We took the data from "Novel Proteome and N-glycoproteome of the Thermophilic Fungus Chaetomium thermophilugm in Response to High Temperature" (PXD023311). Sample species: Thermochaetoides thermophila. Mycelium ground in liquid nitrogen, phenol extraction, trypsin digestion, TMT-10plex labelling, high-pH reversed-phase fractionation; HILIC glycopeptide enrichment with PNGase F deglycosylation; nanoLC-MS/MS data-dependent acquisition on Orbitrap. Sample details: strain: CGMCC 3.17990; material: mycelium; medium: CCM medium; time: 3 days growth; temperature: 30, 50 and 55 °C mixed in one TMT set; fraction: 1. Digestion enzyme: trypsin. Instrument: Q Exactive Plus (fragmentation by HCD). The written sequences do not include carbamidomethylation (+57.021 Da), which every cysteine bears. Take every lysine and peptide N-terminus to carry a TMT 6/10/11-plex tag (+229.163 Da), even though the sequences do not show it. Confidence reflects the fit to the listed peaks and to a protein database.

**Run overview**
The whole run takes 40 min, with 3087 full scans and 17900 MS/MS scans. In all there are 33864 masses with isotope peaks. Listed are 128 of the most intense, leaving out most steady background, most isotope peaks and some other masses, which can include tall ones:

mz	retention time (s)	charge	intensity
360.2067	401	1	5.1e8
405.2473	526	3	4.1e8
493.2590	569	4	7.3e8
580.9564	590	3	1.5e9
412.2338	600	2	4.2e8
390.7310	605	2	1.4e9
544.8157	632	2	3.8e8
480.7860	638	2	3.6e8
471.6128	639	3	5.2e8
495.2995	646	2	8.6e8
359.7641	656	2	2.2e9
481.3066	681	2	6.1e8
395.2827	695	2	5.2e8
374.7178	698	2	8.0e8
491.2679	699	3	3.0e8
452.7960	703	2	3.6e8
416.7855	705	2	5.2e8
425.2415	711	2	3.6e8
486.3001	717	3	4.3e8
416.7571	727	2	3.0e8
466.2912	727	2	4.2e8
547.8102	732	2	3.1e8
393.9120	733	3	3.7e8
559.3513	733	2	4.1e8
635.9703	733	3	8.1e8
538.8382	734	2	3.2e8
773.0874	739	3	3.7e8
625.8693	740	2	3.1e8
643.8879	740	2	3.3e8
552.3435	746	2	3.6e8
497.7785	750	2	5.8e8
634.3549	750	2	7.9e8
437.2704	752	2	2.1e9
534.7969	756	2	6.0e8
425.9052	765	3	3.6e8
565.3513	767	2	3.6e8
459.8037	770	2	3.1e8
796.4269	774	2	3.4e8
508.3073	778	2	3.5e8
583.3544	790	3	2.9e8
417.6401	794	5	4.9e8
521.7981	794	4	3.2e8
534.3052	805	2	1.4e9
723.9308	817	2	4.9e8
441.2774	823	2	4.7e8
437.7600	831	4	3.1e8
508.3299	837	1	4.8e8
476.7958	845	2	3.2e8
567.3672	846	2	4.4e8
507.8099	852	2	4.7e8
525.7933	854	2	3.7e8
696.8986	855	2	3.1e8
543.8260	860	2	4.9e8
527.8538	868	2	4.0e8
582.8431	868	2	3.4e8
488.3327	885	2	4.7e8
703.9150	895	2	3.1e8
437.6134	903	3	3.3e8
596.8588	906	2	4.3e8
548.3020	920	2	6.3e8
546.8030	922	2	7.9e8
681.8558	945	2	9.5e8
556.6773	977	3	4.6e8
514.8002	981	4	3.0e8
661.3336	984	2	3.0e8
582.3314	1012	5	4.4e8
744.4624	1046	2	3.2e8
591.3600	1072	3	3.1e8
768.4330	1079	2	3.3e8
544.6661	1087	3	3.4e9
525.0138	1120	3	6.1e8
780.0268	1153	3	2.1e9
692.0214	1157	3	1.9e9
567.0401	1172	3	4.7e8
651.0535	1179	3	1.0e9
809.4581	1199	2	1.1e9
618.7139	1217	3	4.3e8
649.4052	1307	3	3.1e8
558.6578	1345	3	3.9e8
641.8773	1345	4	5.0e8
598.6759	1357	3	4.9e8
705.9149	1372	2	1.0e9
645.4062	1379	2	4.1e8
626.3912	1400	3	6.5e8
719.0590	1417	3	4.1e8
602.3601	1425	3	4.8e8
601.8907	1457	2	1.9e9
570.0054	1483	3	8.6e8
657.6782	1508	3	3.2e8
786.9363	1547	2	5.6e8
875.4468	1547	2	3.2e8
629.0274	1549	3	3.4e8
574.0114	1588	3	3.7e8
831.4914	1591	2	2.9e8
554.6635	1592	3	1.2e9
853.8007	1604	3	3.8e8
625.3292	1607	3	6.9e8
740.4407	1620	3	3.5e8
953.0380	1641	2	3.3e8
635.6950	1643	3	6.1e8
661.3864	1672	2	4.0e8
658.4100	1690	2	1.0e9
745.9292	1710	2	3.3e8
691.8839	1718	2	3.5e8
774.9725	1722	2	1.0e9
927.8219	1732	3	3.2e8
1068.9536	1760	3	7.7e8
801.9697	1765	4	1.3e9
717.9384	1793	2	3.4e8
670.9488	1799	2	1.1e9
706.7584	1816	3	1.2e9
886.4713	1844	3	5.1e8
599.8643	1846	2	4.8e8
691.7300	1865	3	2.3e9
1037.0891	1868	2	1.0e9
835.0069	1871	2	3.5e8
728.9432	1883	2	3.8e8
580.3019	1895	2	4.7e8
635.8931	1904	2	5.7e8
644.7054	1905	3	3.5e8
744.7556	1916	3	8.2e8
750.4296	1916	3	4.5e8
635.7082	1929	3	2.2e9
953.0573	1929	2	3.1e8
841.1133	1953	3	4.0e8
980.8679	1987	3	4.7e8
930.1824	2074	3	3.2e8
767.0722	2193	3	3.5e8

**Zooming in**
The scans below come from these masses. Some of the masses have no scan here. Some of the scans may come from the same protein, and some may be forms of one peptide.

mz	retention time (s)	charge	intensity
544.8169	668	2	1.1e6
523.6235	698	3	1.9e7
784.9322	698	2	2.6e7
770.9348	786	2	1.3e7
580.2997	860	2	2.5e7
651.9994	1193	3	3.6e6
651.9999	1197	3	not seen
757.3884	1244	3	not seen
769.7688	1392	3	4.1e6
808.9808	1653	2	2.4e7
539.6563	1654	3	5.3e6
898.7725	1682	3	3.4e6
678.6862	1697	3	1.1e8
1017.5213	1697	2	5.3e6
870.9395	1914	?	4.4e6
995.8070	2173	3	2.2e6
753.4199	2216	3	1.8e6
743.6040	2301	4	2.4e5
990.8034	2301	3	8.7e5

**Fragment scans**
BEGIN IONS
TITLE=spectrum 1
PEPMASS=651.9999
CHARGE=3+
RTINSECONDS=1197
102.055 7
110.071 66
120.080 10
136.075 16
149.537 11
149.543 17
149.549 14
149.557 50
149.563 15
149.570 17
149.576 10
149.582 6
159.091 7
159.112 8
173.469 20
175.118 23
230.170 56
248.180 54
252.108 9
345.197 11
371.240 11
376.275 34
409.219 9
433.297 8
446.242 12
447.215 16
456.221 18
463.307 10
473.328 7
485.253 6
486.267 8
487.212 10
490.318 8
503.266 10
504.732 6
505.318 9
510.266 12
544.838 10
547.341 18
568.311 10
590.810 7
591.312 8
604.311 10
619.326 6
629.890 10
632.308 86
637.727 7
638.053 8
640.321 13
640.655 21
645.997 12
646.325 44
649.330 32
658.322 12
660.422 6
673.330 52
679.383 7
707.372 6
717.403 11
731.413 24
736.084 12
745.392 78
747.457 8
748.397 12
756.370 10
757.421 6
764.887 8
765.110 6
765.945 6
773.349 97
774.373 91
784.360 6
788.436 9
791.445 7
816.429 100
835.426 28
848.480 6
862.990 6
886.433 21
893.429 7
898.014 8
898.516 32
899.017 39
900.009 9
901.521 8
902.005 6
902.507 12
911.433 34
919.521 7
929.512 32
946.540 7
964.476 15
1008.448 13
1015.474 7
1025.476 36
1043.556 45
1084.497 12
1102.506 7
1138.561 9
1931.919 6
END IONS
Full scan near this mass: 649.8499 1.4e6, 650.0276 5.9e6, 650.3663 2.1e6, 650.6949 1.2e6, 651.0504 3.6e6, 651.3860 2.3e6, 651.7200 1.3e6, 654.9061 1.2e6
Best candidate: DGTELALNHTYTFSR
ID confidence: 99%
Close rivals: nothing close
Protein: Polynucleotide 5'-hydroxyl-kinase GRC3 (CLP1, G0S6Z7, Chaetomium thermophilum)
Fragment assignments:
175.118: y1
409.219: y3
510.266: y4
673.330: y5
774.373: y6
911.433: y7
456.221: y7^2
1025.476: y8
1138.561: y9
345.197: b1
503.266: b3
632.308: b4
745.392: b5
816.429: b6
929.512: b7
1043.556: b8
590.810: b9^2
756.370: y6-H2O
893.429: y7-H2O
447.215: y7-H2O^2
1008.448: y8-NH3
504.732: y8-NH3^2
485.253: b3-H2O
604.311: a4
788.436: a6
901.521: a7
645.997: prec-H2O^3
646.325: prec-NH3^3
252.108: internal-NH
102.055: imm E
110.071: imm H
120.080: imm F
136.075: imm Y
230.170: intact tag
591.312: b9^2 iso1

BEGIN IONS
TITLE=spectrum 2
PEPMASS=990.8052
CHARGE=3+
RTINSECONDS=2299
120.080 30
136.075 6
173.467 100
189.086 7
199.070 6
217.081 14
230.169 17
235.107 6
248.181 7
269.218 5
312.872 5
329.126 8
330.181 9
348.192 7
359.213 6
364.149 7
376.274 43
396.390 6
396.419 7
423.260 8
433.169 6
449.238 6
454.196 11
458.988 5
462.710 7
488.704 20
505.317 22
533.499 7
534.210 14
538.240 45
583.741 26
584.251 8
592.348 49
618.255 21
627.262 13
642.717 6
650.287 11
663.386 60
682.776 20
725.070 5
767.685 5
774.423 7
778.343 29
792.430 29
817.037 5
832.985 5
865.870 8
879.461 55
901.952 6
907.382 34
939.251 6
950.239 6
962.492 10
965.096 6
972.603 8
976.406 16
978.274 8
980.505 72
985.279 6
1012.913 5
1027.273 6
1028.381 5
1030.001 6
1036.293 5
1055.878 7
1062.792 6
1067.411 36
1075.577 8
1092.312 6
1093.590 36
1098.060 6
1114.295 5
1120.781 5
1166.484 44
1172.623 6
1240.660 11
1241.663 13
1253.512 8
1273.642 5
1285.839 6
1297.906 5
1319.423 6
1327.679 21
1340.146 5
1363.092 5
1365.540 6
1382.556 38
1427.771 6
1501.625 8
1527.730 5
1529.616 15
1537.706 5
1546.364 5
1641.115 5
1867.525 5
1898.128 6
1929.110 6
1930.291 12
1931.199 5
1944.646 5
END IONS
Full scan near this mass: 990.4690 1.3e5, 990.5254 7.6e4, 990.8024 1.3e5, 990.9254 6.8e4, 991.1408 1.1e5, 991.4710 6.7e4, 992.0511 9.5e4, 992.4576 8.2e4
Best candidate: ECMQECVSEFISFITSEASEK selected as M+1
ID confidence: 99%
Close rivals: nothing close
Protein: Putative transcriptional activator hap3 protein (CTHT_0053940, G0SBK8, Chaetomium thermophilum)
Fragment assignments:
376.274: y1
505.317: y2
592.348: y3
663.386: y4
792.430: y5
879.461: y6
980.505: y7
1093.590: y8
1240.660: y9
1327.679: y10
359.213: b1
650.287: b3
778.343: b4
907.382: b5
1067.411: b6
1166.484: b7
1253.512: b8
1382.556: b9
1529.616: b10
774.423: y5-H2O
962.492: y7-H2O
1075.577: y8-H2O
1365.540: b9-NH3
1501.625: a10
189.086: internal-TS
199.070: internal-SE-H2O
217.081: internal-SE
235.107: internal-SF
330.181: internal-FIS-H2O
348.192: internal-FIS
364.149: internal-SEF
449.238: internal-SFIT
120.080: imm F
230.169: intact tag
1241.663: y9 iso1

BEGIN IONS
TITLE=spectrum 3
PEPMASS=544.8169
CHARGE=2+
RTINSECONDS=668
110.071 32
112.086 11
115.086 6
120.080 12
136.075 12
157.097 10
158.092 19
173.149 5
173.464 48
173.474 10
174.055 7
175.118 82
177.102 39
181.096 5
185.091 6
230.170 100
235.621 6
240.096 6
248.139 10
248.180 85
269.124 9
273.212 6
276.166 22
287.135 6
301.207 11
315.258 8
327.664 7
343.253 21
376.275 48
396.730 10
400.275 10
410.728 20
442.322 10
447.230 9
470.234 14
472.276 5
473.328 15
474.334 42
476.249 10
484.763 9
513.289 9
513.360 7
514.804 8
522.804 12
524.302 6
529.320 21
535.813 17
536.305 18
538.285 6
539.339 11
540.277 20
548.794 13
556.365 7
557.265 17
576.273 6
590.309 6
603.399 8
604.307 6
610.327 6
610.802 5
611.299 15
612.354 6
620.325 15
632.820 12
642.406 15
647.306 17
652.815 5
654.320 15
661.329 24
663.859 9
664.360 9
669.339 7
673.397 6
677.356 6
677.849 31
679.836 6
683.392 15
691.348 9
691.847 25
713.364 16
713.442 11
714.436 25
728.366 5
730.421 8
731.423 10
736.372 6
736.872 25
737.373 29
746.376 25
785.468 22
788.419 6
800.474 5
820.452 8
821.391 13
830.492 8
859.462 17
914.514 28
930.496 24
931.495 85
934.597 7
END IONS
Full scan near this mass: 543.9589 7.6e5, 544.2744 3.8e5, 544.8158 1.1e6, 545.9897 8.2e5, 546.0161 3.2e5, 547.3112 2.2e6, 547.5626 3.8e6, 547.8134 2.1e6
Best candidate: LVNGTAER
ID confidence: 90%
Close rivals: nothing close
Protein: Polynucleotide 5'-hydroxyl-kinase GRC3 (CLP1, G0S6Z7, Chaetomium thermophilum)
Fragment assignments:
175.118: y1
476.249: y4
647.306: y6
746.376: y7
343.253: b1
442.322: b2
556.365: b3
714.436: b5
785.468: b6
914.514: b7
158.092: y1-NH3
287.135: y2-NH3
728.366: y7-H2O
539.339: b3-NH3
315.258: a1
535.813: prec-H2O^2
536.305: prec-NH3^2
112.086: imm R-NH3
230.170: intact tag

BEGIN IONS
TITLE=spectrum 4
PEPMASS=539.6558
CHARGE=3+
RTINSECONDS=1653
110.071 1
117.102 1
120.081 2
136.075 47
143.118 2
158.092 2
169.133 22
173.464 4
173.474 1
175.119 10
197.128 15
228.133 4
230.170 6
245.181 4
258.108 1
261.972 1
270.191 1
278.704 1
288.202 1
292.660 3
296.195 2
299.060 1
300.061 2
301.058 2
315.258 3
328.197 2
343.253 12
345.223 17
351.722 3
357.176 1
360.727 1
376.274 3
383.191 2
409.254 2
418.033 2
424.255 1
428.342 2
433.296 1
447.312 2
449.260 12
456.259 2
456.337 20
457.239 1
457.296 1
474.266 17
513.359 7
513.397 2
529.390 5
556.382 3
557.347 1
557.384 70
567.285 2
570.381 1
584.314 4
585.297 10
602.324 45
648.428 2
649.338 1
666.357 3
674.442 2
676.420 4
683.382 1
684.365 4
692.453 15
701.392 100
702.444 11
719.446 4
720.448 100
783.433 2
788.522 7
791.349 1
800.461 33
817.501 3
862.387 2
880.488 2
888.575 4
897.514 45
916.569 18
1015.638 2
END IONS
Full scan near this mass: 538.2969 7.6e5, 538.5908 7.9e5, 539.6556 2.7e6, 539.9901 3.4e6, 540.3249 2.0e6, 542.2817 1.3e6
Best candidate: LLTYPVVQEGIR
ID confidence: 99%
Close rivals: nothing close
Protein: Uncharacterized protein (CTHT_0004720, G0RXY4, Chaetomium thermophilum)
Fragment assignments:
175.119: y1
288.202: y2
345.223: y3
474.266: y4
602.324: y5
701.392: y6
800.461: y7
897.514: y8
449.260: y8^2
343.253: b1
456.337: b2
557.384: b3
720.448: b4
817.501: b5
916.569: b6
1015.638: b7
158.092: y1-NH3
270.191: y2-H2O
328.197: y3-NH3
456.259: y4-H2O
457.239: y4-NH3
584.314: y5-H2O
585.297: y5-NH3
292.660: y5-H2O^2
683.382: y6-H2O
684.365: y6-NH3
783.433: y7-NH3
880.488: y8-NH3
315.258: a1
428.342: a2
529.390: a3
692.453: a4
888.575: a6
169.133: internal-PV-CO
197.128: internal-PV
228.133: internal-VQ
258.108: internal-QE
296.195: internal-PVV
357.176: internal-VQE
424.255: internal-PVVQ
136.075: imm Y
230.170: intact tag

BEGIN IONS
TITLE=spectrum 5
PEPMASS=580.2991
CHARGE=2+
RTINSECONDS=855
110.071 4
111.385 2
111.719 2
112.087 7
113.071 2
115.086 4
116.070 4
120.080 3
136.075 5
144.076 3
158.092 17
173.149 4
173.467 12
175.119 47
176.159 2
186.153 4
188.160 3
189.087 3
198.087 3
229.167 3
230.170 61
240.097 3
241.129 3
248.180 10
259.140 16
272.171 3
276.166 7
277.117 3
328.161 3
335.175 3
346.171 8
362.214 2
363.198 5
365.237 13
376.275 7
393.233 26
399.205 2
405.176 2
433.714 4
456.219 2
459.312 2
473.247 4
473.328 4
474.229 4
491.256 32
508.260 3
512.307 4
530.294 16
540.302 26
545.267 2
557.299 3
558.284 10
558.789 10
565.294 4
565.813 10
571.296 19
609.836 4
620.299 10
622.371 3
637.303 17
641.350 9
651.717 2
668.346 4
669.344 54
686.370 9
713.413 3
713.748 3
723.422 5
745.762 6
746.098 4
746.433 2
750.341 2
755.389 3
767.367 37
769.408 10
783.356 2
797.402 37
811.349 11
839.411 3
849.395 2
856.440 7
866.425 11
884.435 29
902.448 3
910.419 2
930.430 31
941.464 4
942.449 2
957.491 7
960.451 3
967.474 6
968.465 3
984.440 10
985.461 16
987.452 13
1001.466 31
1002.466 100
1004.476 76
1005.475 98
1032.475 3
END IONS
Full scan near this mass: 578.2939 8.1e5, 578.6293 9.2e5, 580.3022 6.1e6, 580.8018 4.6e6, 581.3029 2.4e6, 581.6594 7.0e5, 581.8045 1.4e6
Best candidate: YFEQSTR
ID confidence: 99%
Close rivals: nothing close
Protein: CDP diacylglycerol-inositol 3-phosphatidyltransferase-like protein (CTHT_0006890, G0RYJ2, Chaetomium thermophilum)
Fragment assignments:
175.119: y1
276.166: y2
363.198: y3
491.256: y4
620.299: y5
767.367: y6
393.233: b1
540.302: b2
669.344: b3
797.402: b4
884.435: b5
158.092: y1-NH3
259.140: y2-NH3
346.171: y3-NH3
473.247: y4-H2O
474.229: y4-NH3
750.341: y6-NH3
866.425: b5-H2O
967.474: b6-H2O
365.237: a1
512.307: a2
641.350: a3
769.408: a4
856.440: a5
571.296: prec-H2O^2
405.176: internal-FEQ
112.087: imm R-NH3
120.080: imm F
136.075: imm Y
230.170: intact tag

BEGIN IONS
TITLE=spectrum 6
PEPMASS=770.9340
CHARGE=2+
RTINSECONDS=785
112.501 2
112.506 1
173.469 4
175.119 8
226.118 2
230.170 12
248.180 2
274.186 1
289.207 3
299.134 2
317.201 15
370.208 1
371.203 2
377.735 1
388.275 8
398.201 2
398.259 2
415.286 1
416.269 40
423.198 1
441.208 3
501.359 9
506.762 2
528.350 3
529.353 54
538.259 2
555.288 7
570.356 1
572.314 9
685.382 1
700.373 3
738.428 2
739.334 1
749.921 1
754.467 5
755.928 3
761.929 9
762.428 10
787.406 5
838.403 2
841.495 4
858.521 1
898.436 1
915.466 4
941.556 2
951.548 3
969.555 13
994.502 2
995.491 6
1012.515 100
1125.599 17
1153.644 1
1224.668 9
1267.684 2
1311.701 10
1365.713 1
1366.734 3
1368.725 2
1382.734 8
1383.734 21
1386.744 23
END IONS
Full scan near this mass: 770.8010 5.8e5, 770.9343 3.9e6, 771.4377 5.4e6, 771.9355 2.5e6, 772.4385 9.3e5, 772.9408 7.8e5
Best candidate: SVIPQSQPSNVR
ID confidence: 99%
Close rivals: nothing close
Protein: Putative GTPase-activating protein (CTHT_0014700, G0S1T0, Chaetomium thermophilum)
Fragment assignments:
175.119: y1
274.186: y2
572.314: y5
700.373: y6
787.406: y7
915.466: y8
1012.515: y9
506.762: y9^2
1125.599: y10
1224.668: y11
317.201: b1
416.269: b2
529.353: b3
754.467: b5
841.495: b6
969.555: b7
1153.644: b9
1267.684: b10
371.203: y3-NH3
555.288: y5-NH3
898.436: y8-NH3
994.502: y9-H2O
995.491: y9-NH3
398.259: b2-H2O
951.548: b7-H2O
289.207: a1
388.275: a2
501.359: a3
941.556: a7
761.929: prec-H2O^2
762.428: prec-NH3^2
226.118: internal-PQ
299.134: internal-PSN
398.201: internal-PSNV
441.208: internal-PQSQ
538.259: internal-PQSQP
230.170: intact tag

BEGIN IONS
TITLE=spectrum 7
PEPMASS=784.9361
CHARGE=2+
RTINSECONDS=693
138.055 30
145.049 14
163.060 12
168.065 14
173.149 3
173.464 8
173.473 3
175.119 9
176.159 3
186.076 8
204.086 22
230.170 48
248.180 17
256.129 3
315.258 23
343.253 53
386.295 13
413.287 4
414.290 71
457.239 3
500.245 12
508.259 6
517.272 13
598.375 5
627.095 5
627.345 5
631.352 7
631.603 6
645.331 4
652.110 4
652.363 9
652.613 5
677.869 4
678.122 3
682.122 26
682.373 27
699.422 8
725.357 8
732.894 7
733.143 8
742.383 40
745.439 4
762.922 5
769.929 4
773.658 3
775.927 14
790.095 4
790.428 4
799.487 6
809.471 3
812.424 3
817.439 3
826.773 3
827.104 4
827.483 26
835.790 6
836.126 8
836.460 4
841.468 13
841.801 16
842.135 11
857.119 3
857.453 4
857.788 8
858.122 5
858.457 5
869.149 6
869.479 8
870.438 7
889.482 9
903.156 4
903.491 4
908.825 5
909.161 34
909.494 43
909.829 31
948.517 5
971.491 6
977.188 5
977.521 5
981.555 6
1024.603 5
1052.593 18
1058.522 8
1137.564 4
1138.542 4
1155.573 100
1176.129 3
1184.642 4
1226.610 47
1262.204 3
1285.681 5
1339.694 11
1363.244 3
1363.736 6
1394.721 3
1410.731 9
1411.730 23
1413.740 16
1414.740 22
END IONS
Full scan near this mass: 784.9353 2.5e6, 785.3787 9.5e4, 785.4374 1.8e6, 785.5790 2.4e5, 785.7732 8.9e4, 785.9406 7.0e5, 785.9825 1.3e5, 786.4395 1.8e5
Best candidate: LAPSTQPGAPASSR
ID confidence: 90%
Close rivals: nothing close
Protein: Peptidyl-tRNA hydrolase-like protein (CTHT_0015900, G0S241, Chaetomium thermophilum)
Fragment assignments:
175.119: y1
517.272: y5
645.331: y7
742.383: y8
870.438: y9
971.491: y10
1058.522: y11
1155.573: y12
1226.610: y13
343.253: b1
414.290: b2
598.375: b4
699.422: b5
827.483: b6
981.555: b8
1052.593: b9
500.245: y5-NH3
725.357: y8-NH3
1137.564: y12-H2O
1138.542: y12-NH3
809.471: b6-H2O
315.258: a1
386.295: a2
799.487: a6
1024.603: a9
775.927: prec-H2O^2
256.129: internal-APS
230.170: intact tag

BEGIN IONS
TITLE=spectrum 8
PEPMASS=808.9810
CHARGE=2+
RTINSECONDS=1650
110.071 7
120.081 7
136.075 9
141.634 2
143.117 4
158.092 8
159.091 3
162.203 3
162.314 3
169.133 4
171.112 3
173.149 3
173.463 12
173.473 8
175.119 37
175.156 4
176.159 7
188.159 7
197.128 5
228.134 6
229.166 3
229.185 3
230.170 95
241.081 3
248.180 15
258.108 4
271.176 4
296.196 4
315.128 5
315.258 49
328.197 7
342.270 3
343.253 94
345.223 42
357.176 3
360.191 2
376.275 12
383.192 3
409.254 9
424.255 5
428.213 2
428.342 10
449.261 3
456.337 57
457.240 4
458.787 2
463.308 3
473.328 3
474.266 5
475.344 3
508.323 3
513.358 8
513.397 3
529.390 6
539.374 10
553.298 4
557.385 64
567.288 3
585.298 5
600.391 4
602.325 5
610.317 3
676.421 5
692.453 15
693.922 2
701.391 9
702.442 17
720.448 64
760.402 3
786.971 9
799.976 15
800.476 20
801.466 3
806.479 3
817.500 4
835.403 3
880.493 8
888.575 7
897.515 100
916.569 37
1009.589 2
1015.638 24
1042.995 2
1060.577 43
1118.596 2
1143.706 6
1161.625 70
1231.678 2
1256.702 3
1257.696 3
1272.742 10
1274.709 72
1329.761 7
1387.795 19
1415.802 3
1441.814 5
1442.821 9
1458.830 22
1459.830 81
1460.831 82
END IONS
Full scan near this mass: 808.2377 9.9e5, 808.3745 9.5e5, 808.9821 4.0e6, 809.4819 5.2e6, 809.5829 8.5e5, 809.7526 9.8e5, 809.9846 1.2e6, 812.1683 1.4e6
The same neutral mass as scan 4, at another charge and at about the same time. Recurring here: that scan's b7, y1, y3, y4, y5, y6, y8 and y8^2.
Best candidate: LLTYPVVQEGIR
ID confidence: 99%
Close rivals: nothing close
Protein: Uncharacterized protein (CTHT_0004720, G0RXY4, Chaetomium thermophilum)
Fragment assignments:
175.119: y1
345.223: y3
474.266: y4
602.325: y5
701.391: y6
897.515: y8
449.261: y8^2
1060.577: y9
1161.625: y10
1274.709: y11
343.253: b1
456.337: b2
557.385: b3
720.448: b4
817.500: b5
916.569: b6
1015.638: b7
1143.706: b8
1272.742: b9
1329.761: b10
158.092: y1-NH3
271.176: y2-NH3
328.197: y3-NH3
457.240: y4-NH3
585.298: y5-NH3
880.493: y8-NH3
1256.702: y11-H2O
539.374: b3-H2O
702.442: b4-H2O
315.258: a1
428.342: a2
529.390: a3
692.453: a4
888.575: a6
799.976: prec-H2O^2
143.117: internal-GI-CO
169.133: internal-PV-CO
171.112: internal-GI
197.128: internal-PV
228.134: internal-VQ
258.108: internal-QE
296.196: internal-PVV
315.128: internal-QEG
357.176: internal-VQE
360.191: internal-YPV
424.255: internal-PVVQ
428.213: internal-QEGI
553.298: internal-PVVQE
610.317: internal-PVVQEG
136.075: imm Y
230.170: intact tag
800.476: prec-H2O^2 iso1
1257.696: y11-H2O iso1

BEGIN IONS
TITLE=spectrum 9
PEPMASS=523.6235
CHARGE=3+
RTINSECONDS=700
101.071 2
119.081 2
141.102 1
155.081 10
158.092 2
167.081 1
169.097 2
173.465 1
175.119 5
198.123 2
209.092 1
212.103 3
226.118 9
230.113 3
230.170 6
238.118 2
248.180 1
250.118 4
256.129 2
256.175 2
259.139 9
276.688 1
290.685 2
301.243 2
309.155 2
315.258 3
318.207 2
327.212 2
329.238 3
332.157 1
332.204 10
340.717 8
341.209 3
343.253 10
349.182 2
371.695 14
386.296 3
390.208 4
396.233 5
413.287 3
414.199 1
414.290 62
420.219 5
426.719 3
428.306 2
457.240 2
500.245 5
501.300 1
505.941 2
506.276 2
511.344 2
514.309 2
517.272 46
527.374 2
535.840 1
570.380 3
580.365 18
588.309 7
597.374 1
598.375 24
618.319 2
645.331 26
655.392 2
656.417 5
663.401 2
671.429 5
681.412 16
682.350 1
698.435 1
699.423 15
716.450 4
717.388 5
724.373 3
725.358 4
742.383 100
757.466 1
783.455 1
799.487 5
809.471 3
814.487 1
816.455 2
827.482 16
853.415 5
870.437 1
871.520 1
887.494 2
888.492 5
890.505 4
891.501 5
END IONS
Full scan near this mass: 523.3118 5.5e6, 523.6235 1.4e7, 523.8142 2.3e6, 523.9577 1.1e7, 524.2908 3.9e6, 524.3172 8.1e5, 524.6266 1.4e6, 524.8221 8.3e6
Same neutral mass as scan 7, in a different charge state and at about the same time. Recurring here: that scan's b4, b5, b6, y1, y5, y7, y8 and y9.
Best candidate: LAPSTQPGAPASSR
ID confidence: 99%
Close rivals: nothing close
Protein: Peptidyl-tRNA hydrolase-like protein (CTHT_0015900, G0S241, Chaetomium thermophilum)
Fragment assignments:
175.119: y1
349.182: y3
420.219: y4
517.272: y5
259.139: y5^2
588.309: y6
645.331: y7
742.383: y8
371.695: y8^2
870.437: y9
343.253: b1
414.290: b2
511.344: b3
598.375: b4
699.423: b5
827.482: b6
158.092: y1-NH3
332.157: y3-NH3
500.245: y5-NH3
724.373: y8-H2O
725.358: y8-NH3
853.415: y9-NH3
426.719: y9-H2O^2
580.365: b4-H2O
681.412: b5-H2O
809.471: b6-H2O
315.258: a1
386.296: a2
570.380: a4
671.429: a5
799.487: a6
141.102: internal-AP-CO
155.081: internal-PG
169.097: internal-AP
198.123: internal-QP-CO
212.103: internal-TQ-H2O
226.118: internal-QP
230.113: internal-TQ
238.118: internal-APS-H2O
256.129: internal-APS
414.199: internal-PSTQ
101.071: imm Q
230.170: intact tag

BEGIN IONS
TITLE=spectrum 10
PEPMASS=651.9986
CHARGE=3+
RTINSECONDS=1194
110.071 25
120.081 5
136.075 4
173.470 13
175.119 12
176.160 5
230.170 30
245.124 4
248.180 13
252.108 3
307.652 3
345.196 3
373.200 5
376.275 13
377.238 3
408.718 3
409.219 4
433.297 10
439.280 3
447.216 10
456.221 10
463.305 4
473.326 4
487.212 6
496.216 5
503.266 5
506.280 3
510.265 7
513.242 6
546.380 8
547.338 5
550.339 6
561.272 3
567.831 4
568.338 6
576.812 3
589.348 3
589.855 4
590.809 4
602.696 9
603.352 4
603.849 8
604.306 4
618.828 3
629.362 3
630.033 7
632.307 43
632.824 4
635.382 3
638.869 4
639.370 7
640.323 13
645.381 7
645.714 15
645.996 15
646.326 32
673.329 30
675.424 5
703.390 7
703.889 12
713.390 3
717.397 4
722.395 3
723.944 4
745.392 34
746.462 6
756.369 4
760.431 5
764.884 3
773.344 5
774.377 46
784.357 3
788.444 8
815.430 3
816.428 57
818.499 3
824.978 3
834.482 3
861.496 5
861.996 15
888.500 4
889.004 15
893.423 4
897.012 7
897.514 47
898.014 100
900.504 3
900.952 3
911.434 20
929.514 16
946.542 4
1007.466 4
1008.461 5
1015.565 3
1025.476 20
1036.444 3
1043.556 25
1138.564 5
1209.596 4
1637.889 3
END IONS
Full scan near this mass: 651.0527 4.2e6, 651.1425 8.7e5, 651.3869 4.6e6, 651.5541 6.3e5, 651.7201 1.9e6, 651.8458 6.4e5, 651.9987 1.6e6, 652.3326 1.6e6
The same precursor as scan 1 and at about the same time. Recurring here: that scan's y3, y4, y5, y6, y7, y7^2, y8 and y9.
Best candidate: DGTELALNHTYTFSR
ID confidence: 99%
Close rivals: nothing close
Protein: Polynucleotide 5'-hydroxyl-kinase GRC3 (CLP1, G0S6Z7, Chaetomium thermophilum)
Fragment assignments:
175.119: y1
409.219: y3
510.265: y4
673.329: y5
774.377: y6
911.434: y7
456.221: y7^2
1025.476: y8
513.242: y8^2
1138.564: y9
1209.596: y10
345.196: b1
503.266: b3
632.307: b4
745.392: b5
816.428: b6
929.514: b7
1043.556: b8
590.809: b9^2
245.124: y2-NH3
756.369: y6-H2O
893.423: y7-H2O
447.216: y7-H2O^2
1007.466: y8-H2O
561.272: y9-NH3^2
632.824: b10-NH3^2
717.397: a5
1015.565: a8
645.996: prec-H2O^3
646.326: prec-NH3^3
252.108: internal-NH
110.071: imm H
120.081: imm F
136.075: imm Y
230.170: intact tag

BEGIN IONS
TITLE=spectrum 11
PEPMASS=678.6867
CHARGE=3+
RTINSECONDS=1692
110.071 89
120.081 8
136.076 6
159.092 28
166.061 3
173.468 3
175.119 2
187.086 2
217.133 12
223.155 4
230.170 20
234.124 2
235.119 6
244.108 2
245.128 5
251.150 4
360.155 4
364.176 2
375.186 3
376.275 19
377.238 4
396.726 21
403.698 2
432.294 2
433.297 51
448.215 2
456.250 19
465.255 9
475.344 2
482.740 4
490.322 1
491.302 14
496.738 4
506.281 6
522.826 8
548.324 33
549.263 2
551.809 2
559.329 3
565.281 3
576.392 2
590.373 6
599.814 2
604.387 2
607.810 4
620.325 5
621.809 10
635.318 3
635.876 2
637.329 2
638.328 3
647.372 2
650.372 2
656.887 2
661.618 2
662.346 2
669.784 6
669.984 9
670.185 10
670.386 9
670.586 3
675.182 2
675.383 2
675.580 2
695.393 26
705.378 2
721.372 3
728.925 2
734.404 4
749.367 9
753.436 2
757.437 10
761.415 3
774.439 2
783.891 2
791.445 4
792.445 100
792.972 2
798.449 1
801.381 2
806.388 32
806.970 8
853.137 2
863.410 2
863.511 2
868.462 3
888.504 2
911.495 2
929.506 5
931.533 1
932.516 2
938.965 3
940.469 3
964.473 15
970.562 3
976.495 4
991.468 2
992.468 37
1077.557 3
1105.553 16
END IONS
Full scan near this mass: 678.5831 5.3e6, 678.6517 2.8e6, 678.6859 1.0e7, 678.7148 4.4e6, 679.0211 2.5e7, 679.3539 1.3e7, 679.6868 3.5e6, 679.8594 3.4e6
Best candidate: FENEGWLHPFDGK
ID confidence: 99%
Close rivals: nothing close
Protein: Peptidyl-tRNA hydrolase-like protein (CTHT_0015900, G0S241, Chaetomium thermophilum)
Fragment assignments:
376.275: y1
433.297: y2
548.324: y3
695.393: y4
792.445: y5
396.726: y5^2
929.506: y6
465.255: y6^2
377.238: b1
506.281: b2
620.325: b3
749.367: b4
806.388: b5
992.468: b6
1105.553: b7
621.809: b8^2
801.381: b11^2
774.439: y5-H2O
911.495: y6-H2O
456.250: y6-H2O^2
721.372: a4
964.473: a6
1077.557: a7
217.133: internal-PF-CO
223.155: internal-LH-CO
235.119: internal-HP
244.108: internal-GW
245.128: internal-PF
251.150: internal-LH
360.155: internal-PFD
110.071: imm H
120.081: imm F
159.092: imm W
230.170: intact tag

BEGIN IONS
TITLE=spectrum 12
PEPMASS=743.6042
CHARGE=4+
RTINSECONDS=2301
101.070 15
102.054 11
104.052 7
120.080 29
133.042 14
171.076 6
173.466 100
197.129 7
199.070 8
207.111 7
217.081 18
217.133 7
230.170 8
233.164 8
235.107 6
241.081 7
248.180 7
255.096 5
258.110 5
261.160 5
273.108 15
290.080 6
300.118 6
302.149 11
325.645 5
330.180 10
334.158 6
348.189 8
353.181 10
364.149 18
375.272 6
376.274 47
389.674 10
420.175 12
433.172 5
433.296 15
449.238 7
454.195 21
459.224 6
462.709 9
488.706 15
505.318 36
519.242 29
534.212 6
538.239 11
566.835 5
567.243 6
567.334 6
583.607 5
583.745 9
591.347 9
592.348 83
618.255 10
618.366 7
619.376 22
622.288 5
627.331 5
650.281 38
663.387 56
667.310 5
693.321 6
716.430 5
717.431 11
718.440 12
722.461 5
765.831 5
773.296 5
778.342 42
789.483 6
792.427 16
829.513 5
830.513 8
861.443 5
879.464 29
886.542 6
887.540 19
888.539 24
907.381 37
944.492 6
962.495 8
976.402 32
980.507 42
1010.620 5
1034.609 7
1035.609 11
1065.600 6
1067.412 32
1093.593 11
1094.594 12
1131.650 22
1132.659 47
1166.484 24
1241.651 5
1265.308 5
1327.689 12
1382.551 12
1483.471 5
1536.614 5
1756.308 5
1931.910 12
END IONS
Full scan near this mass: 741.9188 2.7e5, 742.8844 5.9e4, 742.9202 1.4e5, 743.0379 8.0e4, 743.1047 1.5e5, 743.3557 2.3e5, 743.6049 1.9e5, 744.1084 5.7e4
Best candidate: ECMQECVSEFISFITSEASEK selected as M+2
ID confidence: 99%
Close rivals: nothing close
Protein: Putative transcriptional activator hap3 protein (CTHT_0053940, G0SBK8, Chaetomium thermophilum)
Fragment assignments:
376.274: y1
505.318: y2
592.348: y3
663.387: y4
792.427: y5
879.464: y6
980.507: y7
1093.593: y8
1327.689: y10
519.242: b2
650.281: b3
778.342: b4
907.381: b5
1067.412: b6
1166.484: b7
1382.551: b9
861.443: y6-H2O
962.495: y7-H2O
622.288: a3
199.070: internal-SE-H2O
207.111: internal-SF-CO
217.081: internal-SE
233.164: internal-FI-CO
235.107: internal-SF
258.110: internal-QE
261.160: internal-FI
290.080: internal-EC
330.180: internal-FIS-H2O
348.189: internal-FIS
364.149: internal-SEF
449.238: internal-SFIT
101.070: imm Q
102.054: imm E
104.052: imm M
120.080: imm F
133.042: imm C(cam)
230.170: intact tag
1094.594: y8 iso1

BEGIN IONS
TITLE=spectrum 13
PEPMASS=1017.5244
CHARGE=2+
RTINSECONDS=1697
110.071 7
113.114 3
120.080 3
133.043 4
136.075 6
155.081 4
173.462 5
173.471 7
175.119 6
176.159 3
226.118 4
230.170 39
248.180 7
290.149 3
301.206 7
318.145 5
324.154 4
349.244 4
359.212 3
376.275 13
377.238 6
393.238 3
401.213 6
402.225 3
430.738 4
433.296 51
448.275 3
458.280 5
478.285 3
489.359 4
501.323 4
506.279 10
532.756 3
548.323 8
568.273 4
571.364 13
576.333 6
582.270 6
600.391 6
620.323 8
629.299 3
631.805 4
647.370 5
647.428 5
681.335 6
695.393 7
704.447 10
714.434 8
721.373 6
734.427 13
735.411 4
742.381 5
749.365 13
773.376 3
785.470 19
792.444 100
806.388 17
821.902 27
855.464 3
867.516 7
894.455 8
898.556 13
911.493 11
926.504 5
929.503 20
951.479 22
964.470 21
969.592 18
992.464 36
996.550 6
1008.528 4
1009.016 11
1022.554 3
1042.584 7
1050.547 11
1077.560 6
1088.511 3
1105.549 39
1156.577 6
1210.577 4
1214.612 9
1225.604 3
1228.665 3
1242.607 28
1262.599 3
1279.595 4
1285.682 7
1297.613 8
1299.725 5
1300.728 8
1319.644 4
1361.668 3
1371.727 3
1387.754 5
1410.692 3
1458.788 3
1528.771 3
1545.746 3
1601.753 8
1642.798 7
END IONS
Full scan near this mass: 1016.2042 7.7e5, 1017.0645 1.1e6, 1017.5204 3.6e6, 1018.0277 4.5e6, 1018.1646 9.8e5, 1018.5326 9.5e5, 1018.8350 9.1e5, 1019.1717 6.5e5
Same neutral mass as scan 11, in a different charge state and at about the same time. Shared peaks include scan 11's b6, b7, y1, y2, y3, y4, y5 and y6.
Best candidate: FENEGWLHPFDGK
ID confidence: 99%
Close rivals: nothing close
Protein: Peptidyl-tRNA hydrolase-like protein (CTHT_0015900, G0S241, Chaetomium thermophilum)
Fragment assignments:
376.275: y1
433.296: y2
548.323: y3
695.393: y4
792.444: y5
929.503: y6
1042.584: y7
1228.665: y8
1285.682: y9
1528.771: y11
377.238: b1
506.279: b2
620.323: b3
749.365: b4
806.388: b5
992.464: b6
1105.549: b7
1242.607: b8
1601.753: b11
911.493: y6-H2O
349.244: a1
478.285: a2
721.373: a4
964.470: a6
1077.560: a7
1214.612: a8
1008.528: prec-H2O^2
1009.016: prec-NH3^2
110.071: imm H
120.080: imm F
230.170: intact tag

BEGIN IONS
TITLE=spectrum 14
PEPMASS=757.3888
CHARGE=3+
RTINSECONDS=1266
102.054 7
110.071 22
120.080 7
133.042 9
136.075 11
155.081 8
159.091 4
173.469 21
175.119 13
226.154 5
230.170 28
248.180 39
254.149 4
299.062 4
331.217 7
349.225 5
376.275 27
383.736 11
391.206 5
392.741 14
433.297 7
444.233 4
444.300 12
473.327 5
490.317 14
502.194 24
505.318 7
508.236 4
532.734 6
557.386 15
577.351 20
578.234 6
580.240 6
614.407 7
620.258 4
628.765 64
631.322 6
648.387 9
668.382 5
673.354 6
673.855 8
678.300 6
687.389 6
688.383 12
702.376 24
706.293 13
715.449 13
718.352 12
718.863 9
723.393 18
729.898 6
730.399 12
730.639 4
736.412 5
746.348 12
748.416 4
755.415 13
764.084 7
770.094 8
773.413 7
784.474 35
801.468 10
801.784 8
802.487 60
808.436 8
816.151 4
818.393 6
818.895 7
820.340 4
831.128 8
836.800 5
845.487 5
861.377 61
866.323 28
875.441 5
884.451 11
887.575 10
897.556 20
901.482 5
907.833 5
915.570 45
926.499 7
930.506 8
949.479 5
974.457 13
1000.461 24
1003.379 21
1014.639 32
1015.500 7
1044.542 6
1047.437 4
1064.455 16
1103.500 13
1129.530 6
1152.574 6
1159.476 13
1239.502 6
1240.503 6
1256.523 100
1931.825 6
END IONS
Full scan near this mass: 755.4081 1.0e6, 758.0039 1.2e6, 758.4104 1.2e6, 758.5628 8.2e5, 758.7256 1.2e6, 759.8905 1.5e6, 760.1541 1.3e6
Best candidate: TIIGTSLVPGVHCQECNR
ID confidence: 99%
Close rivals: nothing close
Protein: Zinc finger domain-containing protein (CTHT_0036810, G0S7M0, Chaetomium thermophilum)
Fragment assignments:
175.119: y1
578.234: y4
706.293: y5
866.323: y6
1003.379: y7
502.194: y7^2
1159.476: y9
580.240: y9^2
1256.523: y10
628.765: y10^2
678.300: y11^2
331.217: b1
444.300: b2
557.386: b3
614.407: b4
715.449: b5
802.487: b6
915.570: b7
1014.639: b8
1239.502: y10-NH3
620.258: y10-NH3^2
784.474: b6-H2O
897.556: b7-H2O
887.575: a7
155.081: internal-PG
254.149: internal-VPG
391.206: internal-PGVH
102.054: imm E
110.071: imm H
133.042: imm C(cam)
230.170: intact tag
1240.503: y10-NH3 iso1

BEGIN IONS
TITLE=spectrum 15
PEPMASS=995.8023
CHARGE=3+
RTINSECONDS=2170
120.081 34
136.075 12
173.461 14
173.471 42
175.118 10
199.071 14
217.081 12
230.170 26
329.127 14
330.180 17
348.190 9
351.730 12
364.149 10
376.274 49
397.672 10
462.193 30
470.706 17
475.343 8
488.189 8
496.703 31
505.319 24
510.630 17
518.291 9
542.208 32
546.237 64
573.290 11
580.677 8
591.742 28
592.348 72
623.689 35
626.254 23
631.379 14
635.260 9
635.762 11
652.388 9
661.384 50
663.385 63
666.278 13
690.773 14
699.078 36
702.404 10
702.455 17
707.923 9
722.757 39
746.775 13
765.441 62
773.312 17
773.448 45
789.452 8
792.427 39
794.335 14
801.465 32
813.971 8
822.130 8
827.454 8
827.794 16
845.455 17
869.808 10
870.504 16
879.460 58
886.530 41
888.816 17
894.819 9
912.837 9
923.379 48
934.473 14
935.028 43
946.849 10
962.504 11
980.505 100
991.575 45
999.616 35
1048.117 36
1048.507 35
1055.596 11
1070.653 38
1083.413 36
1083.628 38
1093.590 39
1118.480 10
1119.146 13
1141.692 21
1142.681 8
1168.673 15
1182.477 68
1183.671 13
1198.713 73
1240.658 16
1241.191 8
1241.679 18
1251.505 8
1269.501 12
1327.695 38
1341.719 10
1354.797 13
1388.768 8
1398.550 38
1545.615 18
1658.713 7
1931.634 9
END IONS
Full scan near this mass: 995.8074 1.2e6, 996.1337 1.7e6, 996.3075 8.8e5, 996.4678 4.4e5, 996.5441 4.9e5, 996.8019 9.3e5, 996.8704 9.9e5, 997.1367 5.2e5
Best candidate: ECM(+15.99)QECVSEFISFITSEASEK
ID confidence: 99%
Close rivals: nothing close
Protein: Putative transcriptional activator hap3 protein (CTHT_0053940, G0SBK8, Chaetomium thermophilum)
Fragment assignments:
376.274: y1
505.319: y2
592.348: y3
663.385: y4
792.427: y5
879.460: y6
980.505: y7
1093.590: y8
1240.658: y9
1327.695: y10
666.278: b3
794.335: b4
923.379: b5
1083.413: b6
1182.477: b7
1269.501: b8
1398.550: b9
1545.615: b10
1658.713: b11
962.504: y7-H2O
1118.480: b7-CH4SO
1251.505: b8-H2O
330.180: internal-FIS-H2O
348.190: internal-FIS
364.149: internal-SEF
120.081: imm F
230.170: intact tag

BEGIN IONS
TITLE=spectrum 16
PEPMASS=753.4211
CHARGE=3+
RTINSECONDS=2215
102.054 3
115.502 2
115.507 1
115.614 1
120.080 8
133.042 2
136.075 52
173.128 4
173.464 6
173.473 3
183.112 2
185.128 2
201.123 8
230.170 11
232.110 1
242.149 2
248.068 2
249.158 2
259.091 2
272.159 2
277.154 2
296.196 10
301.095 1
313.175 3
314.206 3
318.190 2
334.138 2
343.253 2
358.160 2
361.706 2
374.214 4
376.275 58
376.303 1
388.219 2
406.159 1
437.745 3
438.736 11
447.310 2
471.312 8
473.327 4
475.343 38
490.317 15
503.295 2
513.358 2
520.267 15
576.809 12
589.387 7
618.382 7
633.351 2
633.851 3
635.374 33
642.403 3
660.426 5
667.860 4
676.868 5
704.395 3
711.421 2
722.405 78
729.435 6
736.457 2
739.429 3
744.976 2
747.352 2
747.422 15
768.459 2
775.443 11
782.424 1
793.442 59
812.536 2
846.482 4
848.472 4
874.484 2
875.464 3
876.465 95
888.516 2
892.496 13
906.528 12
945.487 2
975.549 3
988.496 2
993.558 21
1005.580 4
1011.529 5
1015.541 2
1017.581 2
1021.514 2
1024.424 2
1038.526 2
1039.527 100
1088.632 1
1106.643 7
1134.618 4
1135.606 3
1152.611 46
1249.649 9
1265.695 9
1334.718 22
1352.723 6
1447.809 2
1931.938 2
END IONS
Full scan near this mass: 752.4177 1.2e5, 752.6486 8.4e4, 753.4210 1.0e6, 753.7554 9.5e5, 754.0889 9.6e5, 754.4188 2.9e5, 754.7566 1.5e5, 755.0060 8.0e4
Best candidate: LQFEEYLLSLASCVK
ID confidence: 99%
Close rivals: nothing close
Protein: UDENN domain-containing protein (CTHT_0039100, G0S3W3, Chaetomium thermophilum)
Fragment assignments:
376.275: y1
475.343: y2
635.374: y3
318.190: y3^2
722.405: y4
361.706: y4^2
793.442: y5
906.528: y6
993.558: y7
1106.643: y8
343.253: b1
471.312: b2
618.382: b3
747.422: b4
876.465: b5
1039.527: b6
1152.611: b7
1265.695: b8
1352.723: b9
704.395: y4-H2O
388.219: y5-H2O^2
888.516: y6-H2O
975.549: y7-H2O
1088.632: y8-H2O
1021.514: b6-H2O
1334.718: b9-H2O
1447.809: b10-H2O
848.472: a5
1011.529: a6
173.128: internal-LS-CO
183.112: internal-LS-H2O
185.128: internal-LA
201.123: internal-LS
248.068: internal-SC
249.158: internal-YL-CO
259.091: internal-EE
272.159: internal-SLA
277.154: internal-YL
296.196: internal-LLS-H2O
314.206: internal-LLS
406.159: internal-FEE
102.054: imm E
120.080: imm F
133.042: imm C(cam)
136.075: imm Y
230.170: intact tag

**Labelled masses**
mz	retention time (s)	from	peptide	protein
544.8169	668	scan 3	LVNGTAER	CLP1
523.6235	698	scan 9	LAPSTQPGAPASSR	Peptidyl-tRNA hydrolase-like protein (G0S241)
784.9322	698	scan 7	LAPSTQPGAPASSR	Peptidyl-tRNA hydrolase-like protein (G0S241)
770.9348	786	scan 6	SVIPQSQPSNVR	Putative GTPase-activating protein (G0S1T0)
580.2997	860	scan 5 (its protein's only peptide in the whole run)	YFEQSTR	CDP diacylglycerol-inositol 3-phosphatidyltransferase-like protein (G0RYJ2) (rests on one peptide)
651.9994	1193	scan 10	DGTELALNHTYTFSR	CLP1
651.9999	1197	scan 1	DGTELALNHTYTFSR	CLP1
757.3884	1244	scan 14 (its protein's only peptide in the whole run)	TIIGTSLVPGVHCQECNR	Zinc finger domain-containing protein (G0S7M0) (rests on one peptide)
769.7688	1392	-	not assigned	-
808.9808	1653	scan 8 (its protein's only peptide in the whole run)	LLTYPVVQEGIR	Uncharacterized protein (G0RXY4) (rests on one peptide)
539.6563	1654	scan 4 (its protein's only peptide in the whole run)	LLTYPVVQEGIR	Uncharacterized protein (G0RXY4) (rests on one peptide)
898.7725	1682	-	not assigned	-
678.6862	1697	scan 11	FENEGWLHPFDGK	Peptidyl-tRNA hydrolase-like protein (G0S241)
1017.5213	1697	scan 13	FENEGWLHPFDGK	Peptidyl-tRNA hydrolase-like protein (G0S241)
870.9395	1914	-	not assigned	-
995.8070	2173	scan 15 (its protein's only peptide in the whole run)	ECM(+15.99)QECVSEFISFITSEASEK	Putative transcriptional activator hap3 protein (G0SBK8) (rests on one peptide)
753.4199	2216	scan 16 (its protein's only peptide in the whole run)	LQFEEYLLSLASCVK	UDENN domain-containing protein (G0S3W3) (rests on one peptide)
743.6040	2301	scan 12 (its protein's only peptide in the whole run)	ECMQECVSEFISFITSEASEK selected as M+2	Putative transcriptional activator hap3 protein (G0SBK8) (rests on one peptide)
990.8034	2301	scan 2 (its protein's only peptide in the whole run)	ECMQECVSEFISFITSEASEK selected as M+1	Putative transcriptional activator hap3 protein (G0SBK8) (rests on one peptide)

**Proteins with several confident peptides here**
- Scans 1, 3 and 10: 2 peptides of Polynucleotide 5'-hydroxyl-kinase GRC3 (CLP1, G0S6Z7, Chaetomium thermophilum). These scans cover residues 44-66 of its 430 residues.
- Scans 7, 9, 11 and 13: 2 peptides of Peptidyl-tRNA hydrolase-like protein (CTHT_0015900, G0S241, Chaetomium thermophilum). These scans cover residues 251-263 and 304-317 of its 319 residues.